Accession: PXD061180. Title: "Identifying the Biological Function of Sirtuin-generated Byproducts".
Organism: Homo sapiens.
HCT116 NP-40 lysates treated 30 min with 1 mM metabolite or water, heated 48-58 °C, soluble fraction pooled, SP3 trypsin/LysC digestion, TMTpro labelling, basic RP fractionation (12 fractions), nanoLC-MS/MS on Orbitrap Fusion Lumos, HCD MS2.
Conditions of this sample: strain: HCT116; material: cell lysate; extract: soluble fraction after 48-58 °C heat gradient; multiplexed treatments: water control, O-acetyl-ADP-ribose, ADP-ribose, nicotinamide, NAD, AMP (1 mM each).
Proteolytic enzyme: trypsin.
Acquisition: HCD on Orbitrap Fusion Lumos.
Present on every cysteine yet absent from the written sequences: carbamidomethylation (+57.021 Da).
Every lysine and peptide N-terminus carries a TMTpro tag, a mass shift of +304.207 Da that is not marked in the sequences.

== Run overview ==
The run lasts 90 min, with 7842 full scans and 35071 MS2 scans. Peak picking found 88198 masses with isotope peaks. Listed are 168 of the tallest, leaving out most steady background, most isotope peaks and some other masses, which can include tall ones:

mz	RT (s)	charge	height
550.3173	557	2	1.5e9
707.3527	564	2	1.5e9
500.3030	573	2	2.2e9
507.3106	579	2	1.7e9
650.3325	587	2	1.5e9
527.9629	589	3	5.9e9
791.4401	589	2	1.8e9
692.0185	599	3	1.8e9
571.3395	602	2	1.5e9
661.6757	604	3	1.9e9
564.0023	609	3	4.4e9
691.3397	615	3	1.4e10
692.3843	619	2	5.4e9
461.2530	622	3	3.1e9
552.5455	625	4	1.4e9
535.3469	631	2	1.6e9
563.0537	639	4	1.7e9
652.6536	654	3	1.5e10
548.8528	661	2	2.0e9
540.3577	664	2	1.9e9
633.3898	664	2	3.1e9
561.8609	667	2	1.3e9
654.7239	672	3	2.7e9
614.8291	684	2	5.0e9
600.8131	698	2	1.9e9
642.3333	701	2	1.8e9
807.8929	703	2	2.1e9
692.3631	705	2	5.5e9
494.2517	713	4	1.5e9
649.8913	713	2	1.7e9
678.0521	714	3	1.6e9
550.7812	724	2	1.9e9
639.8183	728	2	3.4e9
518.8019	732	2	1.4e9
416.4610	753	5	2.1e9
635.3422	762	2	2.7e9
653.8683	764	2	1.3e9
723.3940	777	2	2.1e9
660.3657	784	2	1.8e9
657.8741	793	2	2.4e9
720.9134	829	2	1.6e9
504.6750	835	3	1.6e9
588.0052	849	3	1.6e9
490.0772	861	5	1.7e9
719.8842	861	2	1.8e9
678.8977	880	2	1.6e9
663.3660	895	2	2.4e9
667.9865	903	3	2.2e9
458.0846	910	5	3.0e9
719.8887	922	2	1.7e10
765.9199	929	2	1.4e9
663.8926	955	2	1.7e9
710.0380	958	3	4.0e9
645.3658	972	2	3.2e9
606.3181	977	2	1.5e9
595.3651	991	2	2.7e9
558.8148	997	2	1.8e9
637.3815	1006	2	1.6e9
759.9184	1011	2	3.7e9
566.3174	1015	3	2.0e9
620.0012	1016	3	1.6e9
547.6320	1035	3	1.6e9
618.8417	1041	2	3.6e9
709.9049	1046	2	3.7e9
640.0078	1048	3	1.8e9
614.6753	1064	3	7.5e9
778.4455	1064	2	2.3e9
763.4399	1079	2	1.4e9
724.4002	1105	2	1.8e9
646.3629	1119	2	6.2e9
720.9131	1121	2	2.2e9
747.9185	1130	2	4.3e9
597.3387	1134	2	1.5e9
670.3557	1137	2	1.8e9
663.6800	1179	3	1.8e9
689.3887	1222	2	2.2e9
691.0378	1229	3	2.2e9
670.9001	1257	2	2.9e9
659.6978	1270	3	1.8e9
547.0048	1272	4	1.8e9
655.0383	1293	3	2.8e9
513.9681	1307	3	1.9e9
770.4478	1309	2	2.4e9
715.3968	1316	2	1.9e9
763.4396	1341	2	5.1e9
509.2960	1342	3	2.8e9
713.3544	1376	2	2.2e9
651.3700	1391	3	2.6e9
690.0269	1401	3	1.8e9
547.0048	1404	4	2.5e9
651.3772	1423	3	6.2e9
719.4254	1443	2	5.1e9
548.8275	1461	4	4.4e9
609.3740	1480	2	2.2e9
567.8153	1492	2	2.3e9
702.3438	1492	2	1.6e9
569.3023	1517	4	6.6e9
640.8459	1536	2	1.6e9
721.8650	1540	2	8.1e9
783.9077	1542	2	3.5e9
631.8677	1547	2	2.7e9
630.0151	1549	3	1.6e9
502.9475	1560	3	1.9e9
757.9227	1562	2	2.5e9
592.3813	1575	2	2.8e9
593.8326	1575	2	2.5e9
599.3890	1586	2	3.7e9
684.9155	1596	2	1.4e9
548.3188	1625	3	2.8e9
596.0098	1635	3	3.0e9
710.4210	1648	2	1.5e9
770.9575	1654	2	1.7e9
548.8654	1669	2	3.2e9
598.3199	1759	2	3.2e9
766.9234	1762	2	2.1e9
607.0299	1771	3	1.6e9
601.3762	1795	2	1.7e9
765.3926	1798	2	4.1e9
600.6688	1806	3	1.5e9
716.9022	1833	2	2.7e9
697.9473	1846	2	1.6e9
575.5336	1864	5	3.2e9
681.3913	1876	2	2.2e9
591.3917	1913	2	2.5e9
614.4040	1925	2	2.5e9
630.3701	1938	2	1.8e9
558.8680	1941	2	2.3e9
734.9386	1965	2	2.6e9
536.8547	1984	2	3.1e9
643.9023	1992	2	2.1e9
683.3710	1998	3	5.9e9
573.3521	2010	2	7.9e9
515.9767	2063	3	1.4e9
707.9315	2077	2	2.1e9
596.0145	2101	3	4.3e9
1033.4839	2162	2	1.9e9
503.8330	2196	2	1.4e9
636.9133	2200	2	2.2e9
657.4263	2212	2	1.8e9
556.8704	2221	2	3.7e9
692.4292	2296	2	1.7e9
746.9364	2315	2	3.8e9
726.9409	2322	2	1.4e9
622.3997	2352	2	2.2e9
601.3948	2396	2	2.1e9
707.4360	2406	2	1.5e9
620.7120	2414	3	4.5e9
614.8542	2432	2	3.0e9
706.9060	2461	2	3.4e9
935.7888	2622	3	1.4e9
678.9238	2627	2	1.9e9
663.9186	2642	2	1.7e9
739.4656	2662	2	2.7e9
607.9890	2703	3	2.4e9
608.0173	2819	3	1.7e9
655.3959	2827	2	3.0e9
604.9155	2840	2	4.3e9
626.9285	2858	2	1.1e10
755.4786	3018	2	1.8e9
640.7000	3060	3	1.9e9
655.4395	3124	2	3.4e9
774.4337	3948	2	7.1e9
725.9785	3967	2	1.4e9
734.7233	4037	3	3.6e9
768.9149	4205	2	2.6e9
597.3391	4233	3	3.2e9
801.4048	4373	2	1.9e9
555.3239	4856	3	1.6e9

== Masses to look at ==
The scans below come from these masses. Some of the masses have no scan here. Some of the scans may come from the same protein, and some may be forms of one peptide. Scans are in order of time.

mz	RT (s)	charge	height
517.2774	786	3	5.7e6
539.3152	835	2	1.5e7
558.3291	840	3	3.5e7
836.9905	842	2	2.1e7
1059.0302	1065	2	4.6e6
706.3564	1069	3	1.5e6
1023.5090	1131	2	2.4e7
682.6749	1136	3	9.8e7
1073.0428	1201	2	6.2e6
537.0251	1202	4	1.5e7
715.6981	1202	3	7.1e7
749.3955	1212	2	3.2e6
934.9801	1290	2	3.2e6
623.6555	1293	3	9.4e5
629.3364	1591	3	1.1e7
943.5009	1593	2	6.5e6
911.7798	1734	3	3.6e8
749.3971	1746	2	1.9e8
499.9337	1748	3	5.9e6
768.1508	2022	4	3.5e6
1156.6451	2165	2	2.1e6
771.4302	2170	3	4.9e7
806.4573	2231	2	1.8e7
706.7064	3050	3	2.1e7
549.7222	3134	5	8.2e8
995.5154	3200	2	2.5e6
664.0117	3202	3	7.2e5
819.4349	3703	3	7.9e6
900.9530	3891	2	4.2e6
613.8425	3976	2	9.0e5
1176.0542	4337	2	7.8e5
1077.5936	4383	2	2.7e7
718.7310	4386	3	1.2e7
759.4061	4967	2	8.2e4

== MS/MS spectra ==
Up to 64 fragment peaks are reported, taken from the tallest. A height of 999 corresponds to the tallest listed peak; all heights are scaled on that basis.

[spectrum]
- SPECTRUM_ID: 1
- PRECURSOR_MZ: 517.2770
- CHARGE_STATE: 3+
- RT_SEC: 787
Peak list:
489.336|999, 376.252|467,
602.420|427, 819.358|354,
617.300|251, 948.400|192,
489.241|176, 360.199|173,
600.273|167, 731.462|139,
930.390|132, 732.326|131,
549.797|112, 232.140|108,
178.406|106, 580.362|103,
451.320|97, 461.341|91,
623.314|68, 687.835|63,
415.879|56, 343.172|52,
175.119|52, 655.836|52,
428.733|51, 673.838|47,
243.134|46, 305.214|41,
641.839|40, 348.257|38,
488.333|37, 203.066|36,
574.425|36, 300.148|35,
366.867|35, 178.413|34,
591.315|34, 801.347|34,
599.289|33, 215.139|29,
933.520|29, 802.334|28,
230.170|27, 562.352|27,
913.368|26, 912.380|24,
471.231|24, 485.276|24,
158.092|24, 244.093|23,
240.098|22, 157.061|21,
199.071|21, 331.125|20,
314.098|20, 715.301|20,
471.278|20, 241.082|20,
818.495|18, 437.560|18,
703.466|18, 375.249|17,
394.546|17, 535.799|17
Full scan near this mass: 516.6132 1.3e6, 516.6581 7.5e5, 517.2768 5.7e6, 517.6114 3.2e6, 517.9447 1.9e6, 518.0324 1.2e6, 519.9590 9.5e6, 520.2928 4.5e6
What each peak is: 158.09 = y1-NH3 | 175.12 = y1 | 203.07 = internal SD | 215.14 = internal IE-CO | 232.14 = y2 | 243.13 = internal IE | 244.09 = internal DQ | 300.15 = y5-H2O^2+ | 305.21 = cleaved tag | 331.13 = internal SDQ | 343.17 = y3-NH3 | 348.26 = a1 | 360.20 = y3 | 376.25 = b1 | 461.34 = a2 | 471.23 = y4-H2O | 489.24 = y4 | 489.34 = b2 | 574.43 = a3 | 599.29 = y5-H2O | 600.27 = y5-NH3 | 602.42 = b3 | 617.30 = y5 | 703.47 = a4 | 715.30 = y6-NH3 | 731.46 = b4 | 732.33 = y6 | 801.35 = y7-H2O | 802.33 = y7-NH3 | 818.50 = b5 | 819.36 = y7 | 930.39 = y8-H2O | 933.52 = b6 | 948.40 = y8
Possible identities:
1. AIIESDQEQGR | 99%

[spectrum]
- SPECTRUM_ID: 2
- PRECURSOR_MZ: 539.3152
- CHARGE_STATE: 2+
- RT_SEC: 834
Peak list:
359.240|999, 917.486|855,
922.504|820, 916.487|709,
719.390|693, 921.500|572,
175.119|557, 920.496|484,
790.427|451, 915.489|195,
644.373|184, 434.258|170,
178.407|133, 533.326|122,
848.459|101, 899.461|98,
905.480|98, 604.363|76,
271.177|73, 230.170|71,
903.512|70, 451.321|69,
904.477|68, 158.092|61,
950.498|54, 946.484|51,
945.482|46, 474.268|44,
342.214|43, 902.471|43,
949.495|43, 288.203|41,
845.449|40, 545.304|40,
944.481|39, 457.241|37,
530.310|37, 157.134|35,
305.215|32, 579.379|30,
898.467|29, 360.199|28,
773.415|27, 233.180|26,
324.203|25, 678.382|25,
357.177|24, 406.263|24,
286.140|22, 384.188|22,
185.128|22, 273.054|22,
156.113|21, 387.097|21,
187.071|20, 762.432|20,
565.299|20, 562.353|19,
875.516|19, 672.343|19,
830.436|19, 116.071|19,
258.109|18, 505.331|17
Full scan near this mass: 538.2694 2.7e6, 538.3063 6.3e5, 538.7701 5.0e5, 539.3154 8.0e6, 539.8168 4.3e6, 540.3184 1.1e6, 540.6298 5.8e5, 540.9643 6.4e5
What each peak is: 157.13 = internal AI-CO | 158.09 = y1-NH3 | 175.12 = y1 | 185.13 = internal AI | 187.07 = internal AD | 258.11 = internal ADA | 271.18 = y2-NH3 | 286.14 = internal VAD | 288.20 = y2 | 305.22 = cleaved tag | 342.21 = y3-NH3 | 357.18 = internal VADA | 359.24 = y3 | 406.26 = a1 | 434.26 = b1 | 457.24 = y4-NH3 | 474.27 = y4 | 505.33 = a2 | 530.31 = precursor-H2O^2+ | 533.33 = b2 | 545.30 = y5 | 604.36 = b3 | 644.37 = y6 | 719.39 = b4 | 762.43 = a5 | 790.43 = b5 | 875.52 = a6 | 903.51 = b6
Possible identities:
1. EVADAIR | 99%

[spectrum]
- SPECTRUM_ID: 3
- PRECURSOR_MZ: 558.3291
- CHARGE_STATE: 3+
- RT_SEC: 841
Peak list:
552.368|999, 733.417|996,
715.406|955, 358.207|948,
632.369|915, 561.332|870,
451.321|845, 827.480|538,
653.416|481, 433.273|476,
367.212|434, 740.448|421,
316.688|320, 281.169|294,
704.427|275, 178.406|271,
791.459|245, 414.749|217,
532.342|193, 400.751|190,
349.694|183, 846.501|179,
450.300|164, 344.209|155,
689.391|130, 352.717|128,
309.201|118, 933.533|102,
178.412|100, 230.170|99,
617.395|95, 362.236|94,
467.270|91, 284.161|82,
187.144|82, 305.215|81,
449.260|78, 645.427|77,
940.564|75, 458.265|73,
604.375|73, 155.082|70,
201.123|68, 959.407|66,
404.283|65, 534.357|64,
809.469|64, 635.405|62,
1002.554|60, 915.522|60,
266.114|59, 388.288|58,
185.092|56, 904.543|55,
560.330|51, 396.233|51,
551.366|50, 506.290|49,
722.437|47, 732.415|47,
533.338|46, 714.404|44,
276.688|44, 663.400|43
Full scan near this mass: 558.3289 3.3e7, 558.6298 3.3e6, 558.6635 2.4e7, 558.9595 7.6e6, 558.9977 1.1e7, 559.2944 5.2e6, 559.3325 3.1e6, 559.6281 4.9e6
What each peak is: 201.12 = internal LS | 276.69 = y2^2+ | 305.22 = cleaved tag | 362.24 = b1 | 433.27 = b2 | 451.32 = y1 | 533.34 = a3 | 534.36 = y2-H2O | 552.37 = y2 | 561.33 = b3 | 604.38 = a4 | 632.37 = b4 | 635.41 = y3-H2O | 653.42 = y3 | 715.41 = b5-H2O | 722.44 = y4-H2O | 733.42 = b5 | 740.45 = y4 | 809.47 = y5-H2O | 827.48 = y5 | 846.50 = b6 | 915.52 = b7-H2O | 933.53 = b7 | 940.56 = y6 | 1002.55 = b8-H2O
Possible identities:
1. GAQATLSSTTK | 99%

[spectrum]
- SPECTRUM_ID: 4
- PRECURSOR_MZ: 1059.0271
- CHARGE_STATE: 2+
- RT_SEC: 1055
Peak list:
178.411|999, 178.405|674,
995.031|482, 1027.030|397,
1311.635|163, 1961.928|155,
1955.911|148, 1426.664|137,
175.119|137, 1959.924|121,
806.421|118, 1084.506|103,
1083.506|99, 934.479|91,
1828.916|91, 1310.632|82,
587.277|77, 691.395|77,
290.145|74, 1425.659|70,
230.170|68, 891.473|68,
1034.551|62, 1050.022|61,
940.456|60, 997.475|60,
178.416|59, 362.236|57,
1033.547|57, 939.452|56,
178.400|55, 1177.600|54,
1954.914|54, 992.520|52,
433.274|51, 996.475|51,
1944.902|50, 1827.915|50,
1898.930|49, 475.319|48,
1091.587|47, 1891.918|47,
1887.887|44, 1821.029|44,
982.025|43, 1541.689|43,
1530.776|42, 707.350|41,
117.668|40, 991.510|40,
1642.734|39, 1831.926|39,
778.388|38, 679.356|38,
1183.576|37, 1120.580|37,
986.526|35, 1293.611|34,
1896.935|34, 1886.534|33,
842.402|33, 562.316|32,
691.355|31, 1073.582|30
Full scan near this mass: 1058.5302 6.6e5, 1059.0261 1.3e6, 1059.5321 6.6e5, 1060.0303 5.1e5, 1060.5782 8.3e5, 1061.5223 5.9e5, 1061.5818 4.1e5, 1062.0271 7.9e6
What each peak is: 175.12 = y1 | 433.27 = b1 | 562.32 = b2 | 691.36 = b3 | 778.39 = b4 | 891.47 = b5 | 992.52 = b6 | 1027.03 = precursor-CH4SO^2+ | 1050.02 = precursor-H2O^2+ | 1073.58 = b7-H2O | 1091.59 = b7
Possible identities:
1. QEESITVQTM[+15.9949]M[+15.9949]NTLR | 90%

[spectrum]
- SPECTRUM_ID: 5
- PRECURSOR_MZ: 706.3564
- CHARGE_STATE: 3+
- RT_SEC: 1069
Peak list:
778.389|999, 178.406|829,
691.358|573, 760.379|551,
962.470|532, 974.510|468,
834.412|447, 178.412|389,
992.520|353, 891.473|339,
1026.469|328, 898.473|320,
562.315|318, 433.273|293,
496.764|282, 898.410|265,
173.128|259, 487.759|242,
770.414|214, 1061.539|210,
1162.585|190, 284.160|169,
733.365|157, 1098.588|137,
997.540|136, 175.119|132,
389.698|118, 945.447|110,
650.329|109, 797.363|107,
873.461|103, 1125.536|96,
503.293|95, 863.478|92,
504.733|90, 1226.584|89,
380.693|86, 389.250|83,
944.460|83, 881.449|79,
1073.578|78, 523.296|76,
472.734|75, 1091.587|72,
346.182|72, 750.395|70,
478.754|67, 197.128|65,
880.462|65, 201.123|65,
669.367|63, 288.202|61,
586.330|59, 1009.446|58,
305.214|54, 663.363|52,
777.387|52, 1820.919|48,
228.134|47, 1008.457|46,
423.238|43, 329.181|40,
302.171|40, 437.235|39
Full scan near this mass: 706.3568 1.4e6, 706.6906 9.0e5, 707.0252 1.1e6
The same neutral mass as scan 4, in a different charge state and at about the same time. Recurring here: scan 4's b1, b2, b3, b4, b5, b6, b7 and y1.
What each peak is: 173.13 = internal SI-CO | 175.12 = y1 | 201.12 = internal SI | 228.13 = internal VQ | 284.16 = internal SIT-H2O | 288.20 = y2 | 302.17 = internal SIT | 305.21 = cleaved tag | 329.18 = internal TVQ | 389.25 = y3 | 433.27 = b1 | 503.29 = y4 | 504.73 = y8-H2O^2+ | 562.32 = b2 | 586.33 = y5-CH4SO | 650.33 = y5 | 663.36 = a3 | 691.36 = b3 | 733.37 = y6-CH4SO | 750.40 = a4 | 760.38 = b4-H2O | 778.39 = b4 | 797.36 = y6 | 834.41 = y7-CH4SO | 863.48 = a5 | 873.46 = b5-H2O | 891.47 = b5 | 898.41 = y7 | 962.47 = y8-CH4SO | 974.51 = b6-H2O | 992.52 = b6 | 1008.46 = y8-H2O | 1009.45 = y8-NH3 | 1026.47 = y8 | 1061.54 = y9-CH4SO | 1073.58 = b7-H2O | 1091.59 = b7 | 1125.54 = y9 | 1162.59 = y10-CH4SO | 1226.58 = y10
Possible identities:
1. QEESITVQTM[+15.9949]M[+15.9949]NTLR | 99%

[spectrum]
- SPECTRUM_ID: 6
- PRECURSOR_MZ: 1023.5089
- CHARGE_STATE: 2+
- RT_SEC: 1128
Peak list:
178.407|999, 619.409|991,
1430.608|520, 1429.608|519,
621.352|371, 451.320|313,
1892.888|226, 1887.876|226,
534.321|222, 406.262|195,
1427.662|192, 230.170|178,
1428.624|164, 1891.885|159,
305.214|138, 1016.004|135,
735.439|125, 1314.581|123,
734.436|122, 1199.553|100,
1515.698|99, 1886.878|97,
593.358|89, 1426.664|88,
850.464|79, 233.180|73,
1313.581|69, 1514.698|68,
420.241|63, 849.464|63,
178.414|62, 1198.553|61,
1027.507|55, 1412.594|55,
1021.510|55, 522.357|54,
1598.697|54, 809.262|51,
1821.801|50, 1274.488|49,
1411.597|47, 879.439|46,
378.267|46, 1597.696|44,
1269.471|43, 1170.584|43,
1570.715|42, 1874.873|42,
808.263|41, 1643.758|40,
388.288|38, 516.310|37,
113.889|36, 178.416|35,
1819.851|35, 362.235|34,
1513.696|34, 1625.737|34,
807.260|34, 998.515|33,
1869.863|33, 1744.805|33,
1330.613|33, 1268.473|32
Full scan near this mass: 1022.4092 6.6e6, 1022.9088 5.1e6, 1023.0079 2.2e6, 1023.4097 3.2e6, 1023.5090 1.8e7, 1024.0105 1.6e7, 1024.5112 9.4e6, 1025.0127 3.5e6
What each peak is: 305.21 = cleaved tag | 378.27 = a1 | 406.26 = b1 | 451.32 = y1 | 516.31 = b2-H2O | 522.36 = y2 | 534.32 = b2 | 593.36 = a3 | 619.41 = y3 | 621.35 = b3 | 734.44 = y4 | 849.46 = y5 | 1021.51 = y7
Possible identities:
1. TQSPCFGDDDPAK | 99%

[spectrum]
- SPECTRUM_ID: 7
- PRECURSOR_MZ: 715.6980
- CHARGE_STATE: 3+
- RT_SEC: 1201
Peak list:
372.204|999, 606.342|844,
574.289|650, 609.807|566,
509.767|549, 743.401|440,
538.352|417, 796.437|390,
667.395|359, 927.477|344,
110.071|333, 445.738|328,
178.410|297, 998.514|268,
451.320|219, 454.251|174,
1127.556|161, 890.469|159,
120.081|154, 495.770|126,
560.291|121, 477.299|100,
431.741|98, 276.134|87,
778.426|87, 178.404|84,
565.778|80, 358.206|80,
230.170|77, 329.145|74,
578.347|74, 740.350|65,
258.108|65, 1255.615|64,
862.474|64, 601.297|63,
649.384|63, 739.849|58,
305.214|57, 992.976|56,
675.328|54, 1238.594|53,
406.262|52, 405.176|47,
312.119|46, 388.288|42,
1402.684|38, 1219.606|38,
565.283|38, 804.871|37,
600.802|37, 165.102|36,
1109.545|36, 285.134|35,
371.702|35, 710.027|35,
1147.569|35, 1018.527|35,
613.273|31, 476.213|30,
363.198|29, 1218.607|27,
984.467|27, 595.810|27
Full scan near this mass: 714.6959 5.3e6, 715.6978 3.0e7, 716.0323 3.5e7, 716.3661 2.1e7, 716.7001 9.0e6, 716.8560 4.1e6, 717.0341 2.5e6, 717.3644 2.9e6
What each peak is: 110.07 = Imm-H | 120.08 = Imm-F | 258.11 = internal QE | 276.13 = internal FQ | 285.13 = internal HF | 305.21 = cleaved tag | 329.15 = internal QEA | 363.20 = b4-H2O^2+ | 372.20 = b4^2+ | 405.18 = internal FQE | 406.26 = b1 | 445.74 = b5^2+ | 451.32 = y1 | 476.21 = internal FQEA | 477.30 = b2 | 509.77 = b6^2+ | 538.35 = y2 | 565.28 = b7-H2O^2+ | 565.78 = b7-NH3^2+ | 574.29 = b7^2+ | 578.35 = a3 | 600.80 = b8-H2O^2+ | 601.30 = b8-NH3^2+ | 606.34 = b3 | 609.81 = b8^2+ | 649.38 = y3-H2O | 667.40 = y3 | 675.33 = b9^2+ | 710.03 = precursor-NH3^3+ | 739.85 = b10^2+ | 740.35 = b10^2+ isotope | 743.40 = b4 | 778.43 = y4-H2O | 796.44 = y4 | 862.47 = a5 | 890.47 = b5 | 927.48 = y5 | 998.51 = y6 | 1018.53 = b6 | 1109.55 = y7-H2O | 1127.56 = y7 | 1147.57 = b7 | 1218.61 = b8 | 1219.61 = b8 isotope | 1238.59 = y8-NH3 | 1255.62 = y8 | 1402.68 = y9
Possible identities:
1. TAEHFQEAMEESK | 99%

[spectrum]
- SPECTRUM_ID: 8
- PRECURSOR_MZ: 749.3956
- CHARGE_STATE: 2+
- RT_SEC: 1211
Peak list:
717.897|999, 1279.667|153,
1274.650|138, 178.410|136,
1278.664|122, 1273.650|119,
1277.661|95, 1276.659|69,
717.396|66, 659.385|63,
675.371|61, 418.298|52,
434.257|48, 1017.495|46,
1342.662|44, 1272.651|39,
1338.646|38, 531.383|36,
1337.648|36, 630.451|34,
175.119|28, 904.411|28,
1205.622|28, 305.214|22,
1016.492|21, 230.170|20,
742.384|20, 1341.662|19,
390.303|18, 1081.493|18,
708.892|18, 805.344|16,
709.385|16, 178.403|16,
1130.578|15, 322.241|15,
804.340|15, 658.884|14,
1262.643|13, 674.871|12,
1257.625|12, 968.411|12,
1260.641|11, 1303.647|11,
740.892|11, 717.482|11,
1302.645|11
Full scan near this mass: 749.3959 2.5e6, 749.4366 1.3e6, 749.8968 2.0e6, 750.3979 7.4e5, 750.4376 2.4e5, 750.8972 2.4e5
What each peak is: 175.12 = y1 | 305.21 = cleaved tag | 390.30 = a1 | 418.30 = b1 | 531.38 = b2 | 630.45 = b3 | 717.40 = precursor-CH4SO^2+ | 717.48 = b4 | 804.34 = y7-CH4SO | 1016.49 = y9-CH4SO
Possible identities:
1. LLVSM[+15.9949]CQGNR | 90%

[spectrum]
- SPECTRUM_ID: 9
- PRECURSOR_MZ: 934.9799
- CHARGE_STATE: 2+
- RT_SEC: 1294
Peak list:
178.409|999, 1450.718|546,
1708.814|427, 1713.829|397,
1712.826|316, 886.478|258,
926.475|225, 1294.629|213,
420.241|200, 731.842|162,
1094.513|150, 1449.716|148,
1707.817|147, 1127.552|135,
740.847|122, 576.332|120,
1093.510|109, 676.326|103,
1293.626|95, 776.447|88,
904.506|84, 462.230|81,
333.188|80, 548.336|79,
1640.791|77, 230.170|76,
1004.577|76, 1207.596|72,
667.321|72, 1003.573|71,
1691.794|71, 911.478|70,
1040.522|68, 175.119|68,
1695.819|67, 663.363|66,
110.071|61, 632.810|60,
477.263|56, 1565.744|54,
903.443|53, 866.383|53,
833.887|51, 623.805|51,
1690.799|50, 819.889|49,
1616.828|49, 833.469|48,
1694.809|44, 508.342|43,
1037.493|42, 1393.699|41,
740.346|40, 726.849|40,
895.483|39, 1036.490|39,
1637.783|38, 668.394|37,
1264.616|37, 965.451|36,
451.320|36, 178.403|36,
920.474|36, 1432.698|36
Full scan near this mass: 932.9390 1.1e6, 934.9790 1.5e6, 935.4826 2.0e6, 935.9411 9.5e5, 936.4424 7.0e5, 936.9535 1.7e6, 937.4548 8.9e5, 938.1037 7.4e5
What each peak is: 175.12 = y1 | 333.19 = y3 | 420.24 = b1 | 462.23 = y4 | 477.26 = b2 | 548.34 = a3 | 576.33 = b3 | 663.36 = b4 | 776.45 = b5 | 833.47 = b6 | 866.38 = y8 | 904.51 = b7 | 965.45 = y9 | 1003.57 = b8 | 1004.58 = b8 isotope | 1036.49 = y10 | 1037.49 = y10 isotope | 1093.51 = y11 | 1293.63 = y13 | 1432.70 = y15-NH3 | 1449.72 = y15
Possible identities:
1. DGVSLGAVSSTEEASR | 99%

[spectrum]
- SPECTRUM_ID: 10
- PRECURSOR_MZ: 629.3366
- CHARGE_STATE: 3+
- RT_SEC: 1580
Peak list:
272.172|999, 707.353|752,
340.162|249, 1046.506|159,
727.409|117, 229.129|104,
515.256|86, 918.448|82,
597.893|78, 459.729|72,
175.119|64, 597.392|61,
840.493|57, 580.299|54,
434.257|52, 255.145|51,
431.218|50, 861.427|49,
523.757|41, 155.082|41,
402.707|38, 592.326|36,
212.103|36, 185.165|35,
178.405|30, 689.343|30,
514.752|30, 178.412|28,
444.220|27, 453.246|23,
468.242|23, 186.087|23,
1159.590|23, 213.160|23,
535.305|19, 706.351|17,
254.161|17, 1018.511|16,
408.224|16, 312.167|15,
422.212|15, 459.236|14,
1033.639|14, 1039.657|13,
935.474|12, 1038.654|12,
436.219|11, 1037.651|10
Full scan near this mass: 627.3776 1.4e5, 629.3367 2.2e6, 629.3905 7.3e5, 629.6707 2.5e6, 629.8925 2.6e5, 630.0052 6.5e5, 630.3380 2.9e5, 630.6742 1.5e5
What each peak is: 155.08 = internal PG | 175.12 = y1 | 185.17 = internal LV-CO | 186.09 = internal GQ | 212.10 = internal PGG | 213.16 = internal LV | 254.16 = y2-H2O | 255.15 = y2-NH3 | 272.17 = y2 | 340.16 = internal PGGQ | 434.26 = b1 | 444.22 = y4 | 453.25 = internal PGGQL | 515.26 = y5 | 535.31 = b2 | 592.33 = b3 | 689.34 = b4-H2O | 707.35 = b4 | 727.41 = y7 | 840.49 = y8 | 861.43 = b6 | 918.45 = b7 | 1018.51 = a8 | 1046.51 = b8 | 1159.59 = b9
Possible identities:
1. ETGDPGGQLVLAGDPR | 99%

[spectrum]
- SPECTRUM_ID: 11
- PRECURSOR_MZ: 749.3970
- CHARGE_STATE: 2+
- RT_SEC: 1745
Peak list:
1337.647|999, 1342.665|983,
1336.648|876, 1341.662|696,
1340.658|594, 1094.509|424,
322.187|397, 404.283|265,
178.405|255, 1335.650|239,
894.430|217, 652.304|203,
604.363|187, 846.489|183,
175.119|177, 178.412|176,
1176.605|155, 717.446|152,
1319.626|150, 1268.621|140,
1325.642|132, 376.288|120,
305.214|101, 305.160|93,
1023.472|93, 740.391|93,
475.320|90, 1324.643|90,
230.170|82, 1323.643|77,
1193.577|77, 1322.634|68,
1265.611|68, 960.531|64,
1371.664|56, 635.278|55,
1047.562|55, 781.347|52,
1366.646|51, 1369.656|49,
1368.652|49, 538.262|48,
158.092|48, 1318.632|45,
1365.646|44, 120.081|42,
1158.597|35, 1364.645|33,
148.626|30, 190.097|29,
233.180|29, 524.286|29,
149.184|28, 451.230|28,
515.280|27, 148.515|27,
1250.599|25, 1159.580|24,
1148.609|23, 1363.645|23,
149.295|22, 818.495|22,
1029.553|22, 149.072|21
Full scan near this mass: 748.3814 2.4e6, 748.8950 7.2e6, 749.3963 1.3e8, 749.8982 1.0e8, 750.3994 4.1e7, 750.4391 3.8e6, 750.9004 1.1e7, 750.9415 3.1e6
What each peak is: 120.08 = Imm-F | 158.09 = y1-NH3 | 175.12 = y1 | 305.16 = y2-NH3 | 305.21 = cleaved tag | 322.19 = y2 | 376.29 = a1 | 404.28 = b1 | 451.23 = y3 | 475.32 = b2 | 538.26 = y4 | 604.36 = b3 | 635.28 = y5-NH3 | 652.30 = y5 | 717.45 = b4 | 740.39 = precursor-H2O^2+ | 781.35 = y6 | 818.50 = a5 | 846.49 = b5 | 894.43 = y7 | 960.53 = b6 | 1023.47 = y8 | 1029.55 = b7-H2O | 1047.56 = b7 | 1094.51 = y9 | 1148.61 = a8 | 1158.60 = b8-H2O | 1159.58 = b8-NH3 | 1176.61 = b8
Possible identities:
1. VAELENSEFR | 99%

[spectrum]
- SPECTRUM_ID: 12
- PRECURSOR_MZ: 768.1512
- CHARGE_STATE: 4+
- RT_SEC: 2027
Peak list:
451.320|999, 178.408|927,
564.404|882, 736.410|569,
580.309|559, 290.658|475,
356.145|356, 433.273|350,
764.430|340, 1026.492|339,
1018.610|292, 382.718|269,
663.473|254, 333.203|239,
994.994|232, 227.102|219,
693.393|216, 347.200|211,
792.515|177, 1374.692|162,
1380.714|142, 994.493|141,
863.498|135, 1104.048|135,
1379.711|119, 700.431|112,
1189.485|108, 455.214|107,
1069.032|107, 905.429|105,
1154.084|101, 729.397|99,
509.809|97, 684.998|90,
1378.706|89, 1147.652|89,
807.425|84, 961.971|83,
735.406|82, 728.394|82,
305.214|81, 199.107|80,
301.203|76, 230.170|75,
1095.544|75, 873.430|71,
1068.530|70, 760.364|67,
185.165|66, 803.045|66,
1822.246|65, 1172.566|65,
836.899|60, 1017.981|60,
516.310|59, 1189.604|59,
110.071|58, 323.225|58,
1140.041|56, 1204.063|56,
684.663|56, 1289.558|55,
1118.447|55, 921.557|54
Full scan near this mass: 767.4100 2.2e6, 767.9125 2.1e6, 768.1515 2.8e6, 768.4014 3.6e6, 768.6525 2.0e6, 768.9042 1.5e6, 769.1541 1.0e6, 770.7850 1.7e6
What each peak is: 110.07 = Imm-H | 199.11 = internal EP-CO | 227.10 = internal EP | 305.21 = cleaved tag | 356.15 = internal EPE | 433.27 = b1 | 451.32 = y1 | 455.21 = internal PEEV | 509.81 = y6^2+ | 516.31 = b2-CH4SO | 564.40 = y2 | 580.31 = b2 | 663.47 = y3 | 684.66 = b15^3+ | 685.00 = b15^3+ isotope | 693.39 = b3 | 700.43 = b4-CH4SO | 764.43 = b4 | 792.52 = y4 | 803.05 = b18^3+ | 836.90 = b12^2+ | 863.50 = b5 | 905.43 = b13^2+ | 921.56 = y5 | 961.97 = b14^2+ | 1017.98 = b15-NH3^2+ | 1018.61 = y6 | 1026.49 = b15^2+ | 1068.53 = y15^2+ | 1069.03 = y15^2+ isotope | 1095.54 = y16-NH3^2+ | 1104.05 = y16^2+ | 1147.65 = y7 | 1204.06 = b18^2+
Possible identities:
1. QM[+15.9949]IAVADEN[+0.9840]QNHHLEPEEVLK | 50%
2. QM[+15.9949]IAVADENQN[+0.9840]HHLEPEEVLK | 35%
3. QM[+15.9949]IAVADENQ[+0.9840]NHHLEPEEVLK | 10%
Localization is not certain.

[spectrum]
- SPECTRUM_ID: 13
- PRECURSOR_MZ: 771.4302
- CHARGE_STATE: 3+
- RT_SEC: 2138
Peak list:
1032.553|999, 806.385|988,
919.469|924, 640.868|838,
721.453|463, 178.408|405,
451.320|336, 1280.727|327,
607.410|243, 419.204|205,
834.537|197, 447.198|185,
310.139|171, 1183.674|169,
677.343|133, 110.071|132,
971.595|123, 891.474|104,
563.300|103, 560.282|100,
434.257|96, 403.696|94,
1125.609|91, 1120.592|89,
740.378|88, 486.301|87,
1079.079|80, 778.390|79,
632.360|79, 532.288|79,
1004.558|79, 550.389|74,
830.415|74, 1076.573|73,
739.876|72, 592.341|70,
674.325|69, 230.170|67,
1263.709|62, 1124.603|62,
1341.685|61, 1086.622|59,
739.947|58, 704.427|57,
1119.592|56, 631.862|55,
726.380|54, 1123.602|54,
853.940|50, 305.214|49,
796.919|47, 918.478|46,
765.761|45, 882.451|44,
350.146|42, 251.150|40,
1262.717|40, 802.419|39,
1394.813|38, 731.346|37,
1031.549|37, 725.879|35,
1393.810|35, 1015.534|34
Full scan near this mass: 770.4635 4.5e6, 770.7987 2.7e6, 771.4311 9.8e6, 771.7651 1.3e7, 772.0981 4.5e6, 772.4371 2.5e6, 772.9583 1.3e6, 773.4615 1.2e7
What each peak is: 110.07 = Imm-H | 251.15 = internal HL | 305.21 = cleaved tag | 310.14 = internal PPD | 350.15 = internal PDH | 434.26 = b1 | 447.20 = internal PPDH | 451.32 = y1 | 486.30 = y6^2+ | 550.39 = y2 | 560.28 = internal PPDHL | 563.30 = b2 | 592.34 = y8^2+ | 607.41 = y3 | 631.86 = y9-H2O^2+ | 632.36 = y9-NH3^2+ | 640.87 = y9^2+ | 674.33 = internal PPDHLN | 677.34 = b3 | 704.43 = y4-NH3 | 721.45 = y4 | 739.88 = b10^2+ | 740.38 = b10^2+ isotope | 765.76 = precursor-NH3^3+ | 778.39 = a4 | 806.39 = b4 | 834.54 = y5 | 891.47 = a5 | 919.47 = b5 | 971.60 = y6 | 1004.56 = a6 | 1015.53 = b6-NH3 | 1032.55 = b6 | 1086.62 = y7 | 1183.67 = y8 | 1262.72 = y9-H2O | 1263.71 = y9-NH3 | 1280.73 = y9 | 1341.69 = b9 | 1393.81 = y10 | 1394.81 = y10 isotope
Possible identities:
1. EENEILPPDHLNGVK | 99%

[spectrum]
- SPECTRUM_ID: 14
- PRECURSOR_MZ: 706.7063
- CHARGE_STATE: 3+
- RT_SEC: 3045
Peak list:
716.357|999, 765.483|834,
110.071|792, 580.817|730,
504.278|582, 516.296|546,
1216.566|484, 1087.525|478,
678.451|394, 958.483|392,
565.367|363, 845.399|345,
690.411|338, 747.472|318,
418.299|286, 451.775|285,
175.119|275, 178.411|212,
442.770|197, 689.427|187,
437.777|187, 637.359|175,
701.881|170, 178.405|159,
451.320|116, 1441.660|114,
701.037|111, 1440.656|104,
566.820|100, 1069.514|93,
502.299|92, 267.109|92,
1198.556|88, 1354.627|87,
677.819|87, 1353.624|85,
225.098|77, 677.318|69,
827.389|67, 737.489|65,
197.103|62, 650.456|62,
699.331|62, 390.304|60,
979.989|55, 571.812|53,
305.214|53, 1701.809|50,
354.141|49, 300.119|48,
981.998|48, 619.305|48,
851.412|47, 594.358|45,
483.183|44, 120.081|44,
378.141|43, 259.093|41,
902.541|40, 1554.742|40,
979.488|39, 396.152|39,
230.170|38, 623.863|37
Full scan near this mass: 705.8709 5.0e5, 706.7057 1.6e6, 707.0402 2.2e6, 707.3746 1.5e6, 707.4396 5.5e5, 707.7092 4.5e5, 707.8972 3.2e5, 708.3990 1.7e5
What each peak is: 110.07 = Imm-H | 120.08 = Imm-F | 175.12 = y1 | 197.10 = internal SH-CO | 225.10 = internal SH | 259.09 = internal EE | 267.11 = internal HE | 300.12 = internal PDS | 305.21 = cleaved tag | 354.14 = internal SHE | 378.14 = internal HEE-H2O | 390.30 = a1 | 396.15 = internal HEE | 418.30 = b1 | 442.77 = b5-H2O^2+ | 451.78 = b5^2+ | 483.18 = internal SHEE | 504.28 = y4 | 516.30 = b6^2+ | 565.37 = b2 | 571.81 = b7-H2O^2+ | 580.82 = b7^2+ | 619.31 = y5 | 637.36 = b8^2+ | 650.46 = a3 | 677.32 = y11^2+ | 677.82 = y11^2+ isotope | 678.45 = b3 | 699.33 = y6-NH3 | 701.04 = precursor-NH3^3+ | 701.88 = b9^2+ | 716.36 = y6 | 737.49 = a4 | 747.47 = b4-H2O | 765.48 = b4 | 827.39 = y7-H2O | 845.40 = y7 | 902.54 = b5 | 958.48 = y8 | 1069.51 = y9-H2O | 1087.53 = y9 | 1198.56 = y10-H2O | 1216.57 = y10 | 1353.62 = y11 | 1354.63 = y11 isotope | 1440.66 = y12 | 1441.66 = y12 isotope
Possible identities:
1. IFLSHEELEPDSIER | 99%

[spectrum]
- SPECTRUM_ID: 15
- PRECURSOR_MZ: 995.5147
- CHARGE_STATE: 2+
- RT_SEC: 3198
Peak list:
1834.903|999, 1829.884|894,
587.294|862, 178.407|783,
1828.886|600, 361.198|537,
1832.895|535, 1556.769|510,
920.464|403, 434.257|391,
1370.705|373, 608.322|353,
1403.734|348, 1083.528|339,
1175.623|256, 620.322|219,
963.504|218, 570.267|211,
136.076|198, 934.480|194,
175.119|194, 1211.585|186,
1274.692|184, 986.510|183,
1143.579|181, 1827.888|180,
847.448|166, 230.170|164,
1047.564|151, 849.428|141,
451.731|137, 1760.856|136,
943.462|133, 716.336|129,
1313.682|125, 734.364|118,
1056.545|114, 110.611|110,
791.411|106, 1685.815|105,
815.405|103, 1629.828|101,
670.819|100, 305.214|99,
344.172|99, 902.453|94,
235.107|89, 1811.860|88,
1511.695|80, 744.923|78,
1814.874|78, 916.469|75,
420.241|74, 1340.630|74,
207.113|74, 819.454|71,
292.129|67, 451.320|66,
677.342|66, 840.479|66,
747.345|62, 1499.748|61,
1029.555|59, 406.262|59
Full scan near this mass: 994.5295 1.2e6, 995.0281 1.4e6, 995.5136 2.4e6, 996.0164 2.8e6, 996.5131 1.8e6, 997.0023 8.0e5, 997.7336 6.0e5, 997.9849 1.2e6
What each peak is: 175.12 = y1 | 305.21 = cleaved tag | 344.17 = y2-NH3 | 361.20 = y2 | 406.26 = a1 | 434.26 = b1 | 570.27 = y4-NH3 | 587.29 = y4 | 620.32 = b3 | 677.34 = b4 | 716.34 = y5 | 734.36 = b5 | 815.41 = y6 | 819.45 = a6 | 847.45 = b6 | 916.47 = b7-H2O | 934.48 = b7 | 943.46 = y7 | 986.51 = precursor-H2O^2+ | 1029.56 = b8-H2O | 1047.56 = b8 | 1056.55 = y8 | 1143.58 = y9 | 1175.62 = b9 | 1274.69 = b10 | 1313.68 = y11 | 1370.71 = y12 | 1403.73 = b11 | 1499.75 = y13 | 1556.77 = y14 | 1629.83 = b13
Possible identities:
1. EGEGGLSLQVEPEWR | 99%

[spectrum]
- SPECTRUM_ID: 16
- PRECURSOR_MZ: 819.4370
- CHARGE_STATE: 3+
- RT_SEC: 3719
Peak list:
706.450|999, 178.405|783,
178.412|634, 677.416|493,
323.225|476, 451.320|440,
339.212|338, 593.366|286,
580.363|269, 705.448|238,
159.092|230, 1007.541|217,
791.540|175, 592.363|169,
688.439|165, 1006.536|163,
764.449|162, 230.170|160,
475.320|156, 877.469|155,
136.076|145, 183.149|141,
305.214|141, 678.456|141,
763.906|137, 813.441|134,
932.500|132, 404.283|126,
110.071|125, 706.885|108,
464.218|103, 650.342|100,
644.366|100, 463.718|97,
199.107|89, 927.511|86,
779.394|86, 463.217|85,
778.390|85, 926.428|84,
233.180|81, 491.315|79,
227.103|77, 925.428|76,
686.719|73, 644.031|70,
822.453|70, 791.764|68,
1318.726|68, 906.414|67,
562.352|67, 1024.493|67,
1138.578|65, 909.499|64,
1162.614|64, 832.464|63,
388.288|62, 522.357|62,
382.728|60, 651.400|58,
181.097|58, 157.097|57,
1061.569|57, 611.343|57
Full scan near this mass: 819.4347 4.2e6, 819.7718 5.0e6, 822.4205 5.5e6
What each peak is: nothing assigned
Possible identities: no peptide assigned

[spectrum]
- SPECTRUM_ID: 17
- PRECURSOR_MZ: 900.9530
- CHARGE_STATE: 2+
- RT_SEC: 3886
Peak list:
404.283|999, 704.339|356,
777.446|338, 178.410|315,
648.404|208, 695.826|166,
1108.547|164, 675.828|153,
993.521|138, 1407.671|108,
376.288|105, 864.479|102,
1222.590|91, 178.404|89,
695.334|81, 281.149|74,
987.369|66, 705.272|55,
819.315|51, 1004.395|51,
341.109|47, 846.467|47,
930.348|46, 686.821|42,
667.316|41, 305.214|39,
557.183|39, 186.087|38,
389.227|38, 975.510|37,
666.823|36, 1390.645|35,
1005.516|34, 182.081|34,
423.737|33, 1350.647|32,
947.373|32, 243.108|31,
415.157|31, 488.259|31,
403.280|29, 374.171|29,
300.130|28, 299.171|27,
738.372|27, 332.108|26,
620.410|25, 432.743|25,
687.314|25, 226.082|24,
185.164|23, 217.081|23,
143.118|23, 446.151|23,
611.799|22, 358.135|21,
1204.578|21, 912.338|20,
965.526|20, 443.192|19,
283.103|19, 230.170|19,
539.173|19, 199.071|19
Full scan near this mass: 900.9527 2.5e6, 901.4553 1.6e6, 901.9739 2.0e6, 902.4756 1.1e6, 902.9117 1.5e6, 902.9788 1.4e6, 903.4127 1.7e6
What each peak is: 182.08 = y1 | 186.09 = internal QG | 199.07 = internal ES-H2O | 217.08 = internal ES | 243.11 = internal NQ | 281.15 = y2 | 299.17 = internal QGI | 300.13 = internal NQG | 305.21 = cleaved tag | 332.11 = internal SED | 358.14 = internal DNQ | 374.17 = internal PFE | 376.29 = a1 | 404.28 = b1 | 415.16 = internal DNQG | 446.15 = internal SEDN | 620.41 = a3 | 648.40 = b3 | 705.27 = internal PFESED | 777.45 = b4 | 846.47 = b5-H2O | 864.48 = b5 | 965.53 = a6 | 975.51 = b6-H2O | 993.52 = b6 | 1108.55 = b7 | 1204.58 = b8-H2O | 1222.59 = b8 | 1350.65 = b9 | 1390.65 = b10-NH3 | 1407.67 = b10
Possible identities:
1. VPFESEDNQGIVY | 99%

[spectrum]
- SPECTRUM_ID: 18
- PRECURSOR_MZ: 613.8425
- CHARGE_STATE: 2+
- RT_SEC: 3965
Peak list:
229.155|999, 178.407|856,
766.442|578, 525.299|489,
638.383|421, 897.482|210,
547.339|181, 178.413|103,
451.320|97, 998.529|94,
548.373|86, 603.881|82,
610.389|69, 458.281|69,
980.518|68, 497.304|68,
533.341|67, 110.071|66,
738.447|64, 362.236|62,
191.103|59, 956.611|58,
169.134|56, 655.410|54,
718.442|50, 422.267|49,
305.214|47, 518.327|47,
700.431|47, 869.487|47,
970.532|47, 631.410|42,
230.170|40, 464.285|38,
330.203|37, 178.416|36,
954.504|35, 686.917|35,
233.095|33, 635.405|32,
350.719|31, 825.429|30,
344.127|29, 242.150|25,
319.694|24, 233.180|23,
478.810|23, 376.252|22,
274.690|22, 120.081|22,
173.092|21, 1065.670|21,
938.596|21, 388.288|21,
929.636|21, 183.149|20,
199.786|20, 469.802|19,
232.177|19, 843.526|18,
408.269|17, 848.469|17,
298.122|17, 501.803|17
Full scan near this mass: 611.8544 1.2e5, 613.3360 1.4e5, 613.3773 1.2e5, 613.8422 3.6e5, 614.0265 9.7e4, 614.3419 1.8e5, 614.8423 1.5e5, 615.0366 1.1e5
What each peak is: 229.16 = y2 | 233.10 = internal MT | 242.15 = internal IQ | 305.21 = cleaved tag | 330.20 = y3 | 362.24 = b1 | 497.30 = a2 | 525.30 = b2 | 610.39 = a3 | 638.38 = b3 | 738.45 = a4 | 766.44 = b4 | 869.49 = a5 | 897.48 = b5 | 970.53 = a6 | 980.52 = b6-H2O | 998.53 = b6
Possible identities:
1. GYIQMTPL | 98%

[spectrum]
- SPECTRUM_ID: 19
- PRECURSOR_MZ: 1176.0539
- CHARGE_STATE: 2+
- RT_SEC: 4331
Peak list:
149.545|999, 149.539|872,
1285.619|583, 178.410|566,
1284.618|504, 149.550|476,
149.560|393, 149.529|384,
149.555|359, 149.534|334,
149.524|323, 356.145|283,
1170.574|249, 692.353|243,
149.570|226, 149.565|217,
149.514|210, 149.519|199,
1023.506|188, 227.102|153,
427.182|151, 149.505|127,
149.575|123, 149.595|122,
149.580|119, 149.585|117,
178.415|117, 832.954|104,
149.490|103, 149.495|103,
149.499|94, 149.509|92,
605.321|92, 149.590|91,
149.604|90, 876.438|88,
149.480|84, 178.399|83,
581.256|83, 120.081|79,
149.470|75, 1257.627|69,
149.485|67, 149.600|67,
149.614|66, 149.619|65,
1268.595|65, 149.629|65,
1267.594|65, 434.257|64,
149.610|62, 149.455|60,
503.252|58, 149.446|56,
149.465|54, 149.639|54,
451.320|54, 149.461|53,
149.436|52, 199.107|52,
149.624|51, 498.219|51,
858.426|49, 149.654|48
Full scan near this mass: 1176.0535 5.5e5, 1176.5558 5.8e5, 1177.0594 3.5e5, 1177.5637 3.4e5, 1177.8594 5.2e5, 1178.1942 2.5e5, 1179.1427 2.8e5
What each peak is: 120.08 = Imm-F | 434.26 = b1 | 605.32 = b3 | 692.35 = b4 | 858.43 = b6-H2O | 876.44 = b6 | 1023.51 = b7 | 1170.57 = b8 | 1267.59 = b9-NH3 | 1268.60 = b9-NH3 isotope | 1284.62 = b9 | 1285.62 = b9 isotope
Possible identities:
1. EGNSPSFFNPEEAATVTSY | 85%

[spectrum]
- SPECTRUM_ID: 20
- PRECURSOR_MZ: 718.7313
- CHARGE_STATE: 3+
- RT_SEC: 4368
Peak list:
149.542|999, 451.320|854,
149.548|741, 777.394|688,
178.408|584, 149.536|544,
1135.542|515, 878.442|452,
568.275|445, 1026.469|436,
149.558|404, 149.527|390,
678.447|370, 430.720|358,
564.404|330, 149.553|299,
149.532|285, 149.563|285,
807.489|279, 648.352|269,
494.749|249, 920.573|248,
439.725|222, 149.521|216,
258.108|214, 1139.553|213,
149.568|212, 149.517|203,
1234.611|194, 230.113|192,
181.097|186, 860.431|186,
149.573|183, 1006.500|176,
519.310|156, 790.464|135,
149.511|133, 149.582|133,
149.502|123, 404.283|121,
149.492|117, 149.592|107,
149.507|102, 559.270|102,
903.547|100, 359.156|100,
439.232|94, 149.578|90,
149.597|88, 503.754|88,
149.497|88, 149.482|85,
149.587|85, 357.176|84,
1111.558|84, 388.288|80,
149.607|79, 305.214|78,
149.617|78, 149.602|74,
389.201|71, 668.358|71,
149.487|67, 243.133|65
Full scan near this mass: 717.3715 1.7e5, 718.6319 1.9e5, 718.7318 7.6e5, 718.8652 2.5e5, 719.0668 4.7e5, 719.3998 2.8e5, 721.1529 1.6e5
What each peak is: 305.21 = cleaved tag | 357.18 = internal QEV | 359.16 = internal ETQ | 404.28 = b1 | 451.32 = y1 | 519.31 = b2 | 564.40 = y2 | 648.35 = b3 | 678.45 = y3 | 777.39 = b4 | 790.46 = y4-NH3 | 807.49 = y4 | 860.43 = b5-H2O | 878.44 = b5 | 903.55 = y5-NH3 | 920.57 = y5 | 1006.50 = b6 | 1135.54 = b7 | 1234.61 = b8
Possible identities:
1. VDEETQEVLENLK | 99%

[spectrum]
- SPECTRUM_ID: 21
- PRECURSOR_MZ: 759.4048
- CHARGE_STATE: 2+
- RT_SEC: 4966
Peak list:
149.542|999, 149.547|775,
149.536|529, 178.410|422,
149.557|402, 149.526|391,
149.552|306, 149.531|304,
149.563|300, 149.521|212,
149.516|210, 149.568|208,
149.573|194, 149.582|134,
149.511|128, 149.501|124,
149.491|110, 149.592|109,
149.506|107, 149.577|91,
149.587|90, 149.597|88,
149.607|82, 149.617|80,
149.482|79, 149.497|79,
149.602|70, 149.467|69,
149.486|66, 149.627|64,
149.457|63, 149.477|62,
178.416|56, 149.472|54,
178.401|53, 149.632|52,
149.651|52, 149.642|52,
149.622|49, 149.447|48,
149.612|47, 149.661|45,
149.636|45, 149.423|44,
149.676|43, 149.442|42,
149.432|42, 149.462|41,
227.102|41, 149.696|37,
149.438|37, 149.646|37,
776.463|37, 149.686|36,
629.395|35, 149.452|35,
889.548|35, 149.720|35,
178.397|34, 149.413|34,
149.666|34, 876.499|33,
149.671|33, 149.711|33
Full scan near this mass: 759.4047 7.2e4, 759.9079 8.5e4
What each peak is: nothing assigned
Possible identities: no reliable match

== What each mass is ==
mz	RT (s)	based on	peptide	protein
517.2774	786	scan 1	AIIESDQEQGR	SCRN1
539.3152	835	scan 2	EVADAIR	SDF4
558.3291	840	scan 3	GAQATLSSTTK	FLII
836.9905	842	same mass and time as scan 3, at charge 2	GAQATLSSTTK	FLII
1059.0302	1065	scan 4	QEESITVQTM[+15.9949]M[+15.9949]NTLR	SCRN1
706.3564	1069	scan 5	QEESITVQTM[+15.9949]M[+15.9949]NTLR	SCRN1
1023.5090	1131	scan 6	TQSPCFGDDDPAK	SCRN1
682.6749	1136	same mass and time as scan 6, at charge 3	TQSPCFGDDDPAK	SCRN1
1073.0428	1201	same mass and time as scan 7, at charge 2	TAEHFQEAMEESK	SDF4
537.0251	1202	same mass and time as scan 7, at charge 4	TAEHFQEAMEESK	SDF4
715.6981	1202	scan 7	TAEHFQEAMEESK	SDF4
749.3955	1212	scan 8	LLVSM[+15.9949]CQGNR	ANXA7
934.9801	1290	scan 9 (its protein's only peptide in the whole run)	DGVSLGAVSSTEEASR	SMIM1 (rests on one peptide)
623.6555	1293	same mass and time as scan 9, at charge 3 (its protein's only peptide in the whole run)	DGVSLGAVSSTEEASR	SMIM1 (rests on one peptide)
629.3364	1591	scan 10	ETGDPGGQLVLAGDPR	MOV10
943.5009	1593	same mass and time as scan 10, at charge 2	ETGDPGGQLVLAGDPR	MOV10
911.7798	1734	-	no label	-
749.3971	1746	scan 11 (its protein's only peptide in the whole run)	VAELENSEFR	CD58 (rests on one peptide)
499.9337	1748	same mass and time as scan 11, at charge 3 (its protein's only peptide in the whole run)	VAELENSEFR	CD58 (rests on one peptide)
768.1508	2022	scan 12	QM[+15.9949]IAVADEN[+0.9840]QNHHLEPEEVLK (site uncertain)	SDF4
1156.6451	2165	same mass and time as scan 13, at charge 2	EENEILPPDHLNGVK	SDF4
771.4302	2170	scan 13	EENEILPPDHLNGVK	SDF4
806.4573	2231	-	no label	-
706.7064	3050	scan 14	IFLSHEELEPDSIER	ABCC1
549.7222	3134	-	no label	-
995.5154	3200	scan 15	EGEGGLSLQVEPEWR	MOV10
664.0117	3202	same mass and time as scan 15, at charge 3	EGEGGLSLQVEPEWR	MOV10
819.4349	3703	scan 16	no label	-
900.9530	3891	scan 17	VPFESEDNQGIVY	FLII
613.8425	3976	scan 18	GYIQMTPL	ABCC1
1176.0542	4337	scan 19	EGNSPSFFNPEEAATVTSY	MOV10
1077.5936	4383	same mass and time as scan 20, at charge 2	VDEETQEVLENLK	SDF4
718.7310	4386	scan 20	VDEETQEVLENLK	SDF4
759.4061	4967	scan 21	no label	-

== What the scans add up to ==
- Scans 1, 4, 5 and 6: 3 peptides of Secernin-1 (SCRN1, Q12765). These scans cover residues 245-259, 320-332 and 356-366 of its 414 residues.
- Scans 2, 7, 12, 13 and 20: 5 peptides of 45 kDa calcium-binding protein (SDF4, Q9BRK5). These scans cover residues 52-66, 131-143, 176-182, 189-201 and 321-341 of its 362 residues.
- Scans 3 and 17: 2 peptides of Protein flightless-1 homolog (FLII, Q13045). These scans cover residues 661-671 and 1090-1102 of its 1269 residues.
- Scans 10, 15 and 19: 3 peptides of Helicase MOV-10 (MOV10, Q9HCE1). These scans cover residues 667-682, 788-806 and 986-1000 of its 1003 residues.
- Scans 14 and 18: 2 peptides of Multidrug resistance-associated protein 1 (ABCC1, P33527). These scans cover residues 63-70 and 618-632 of its 1531 residues.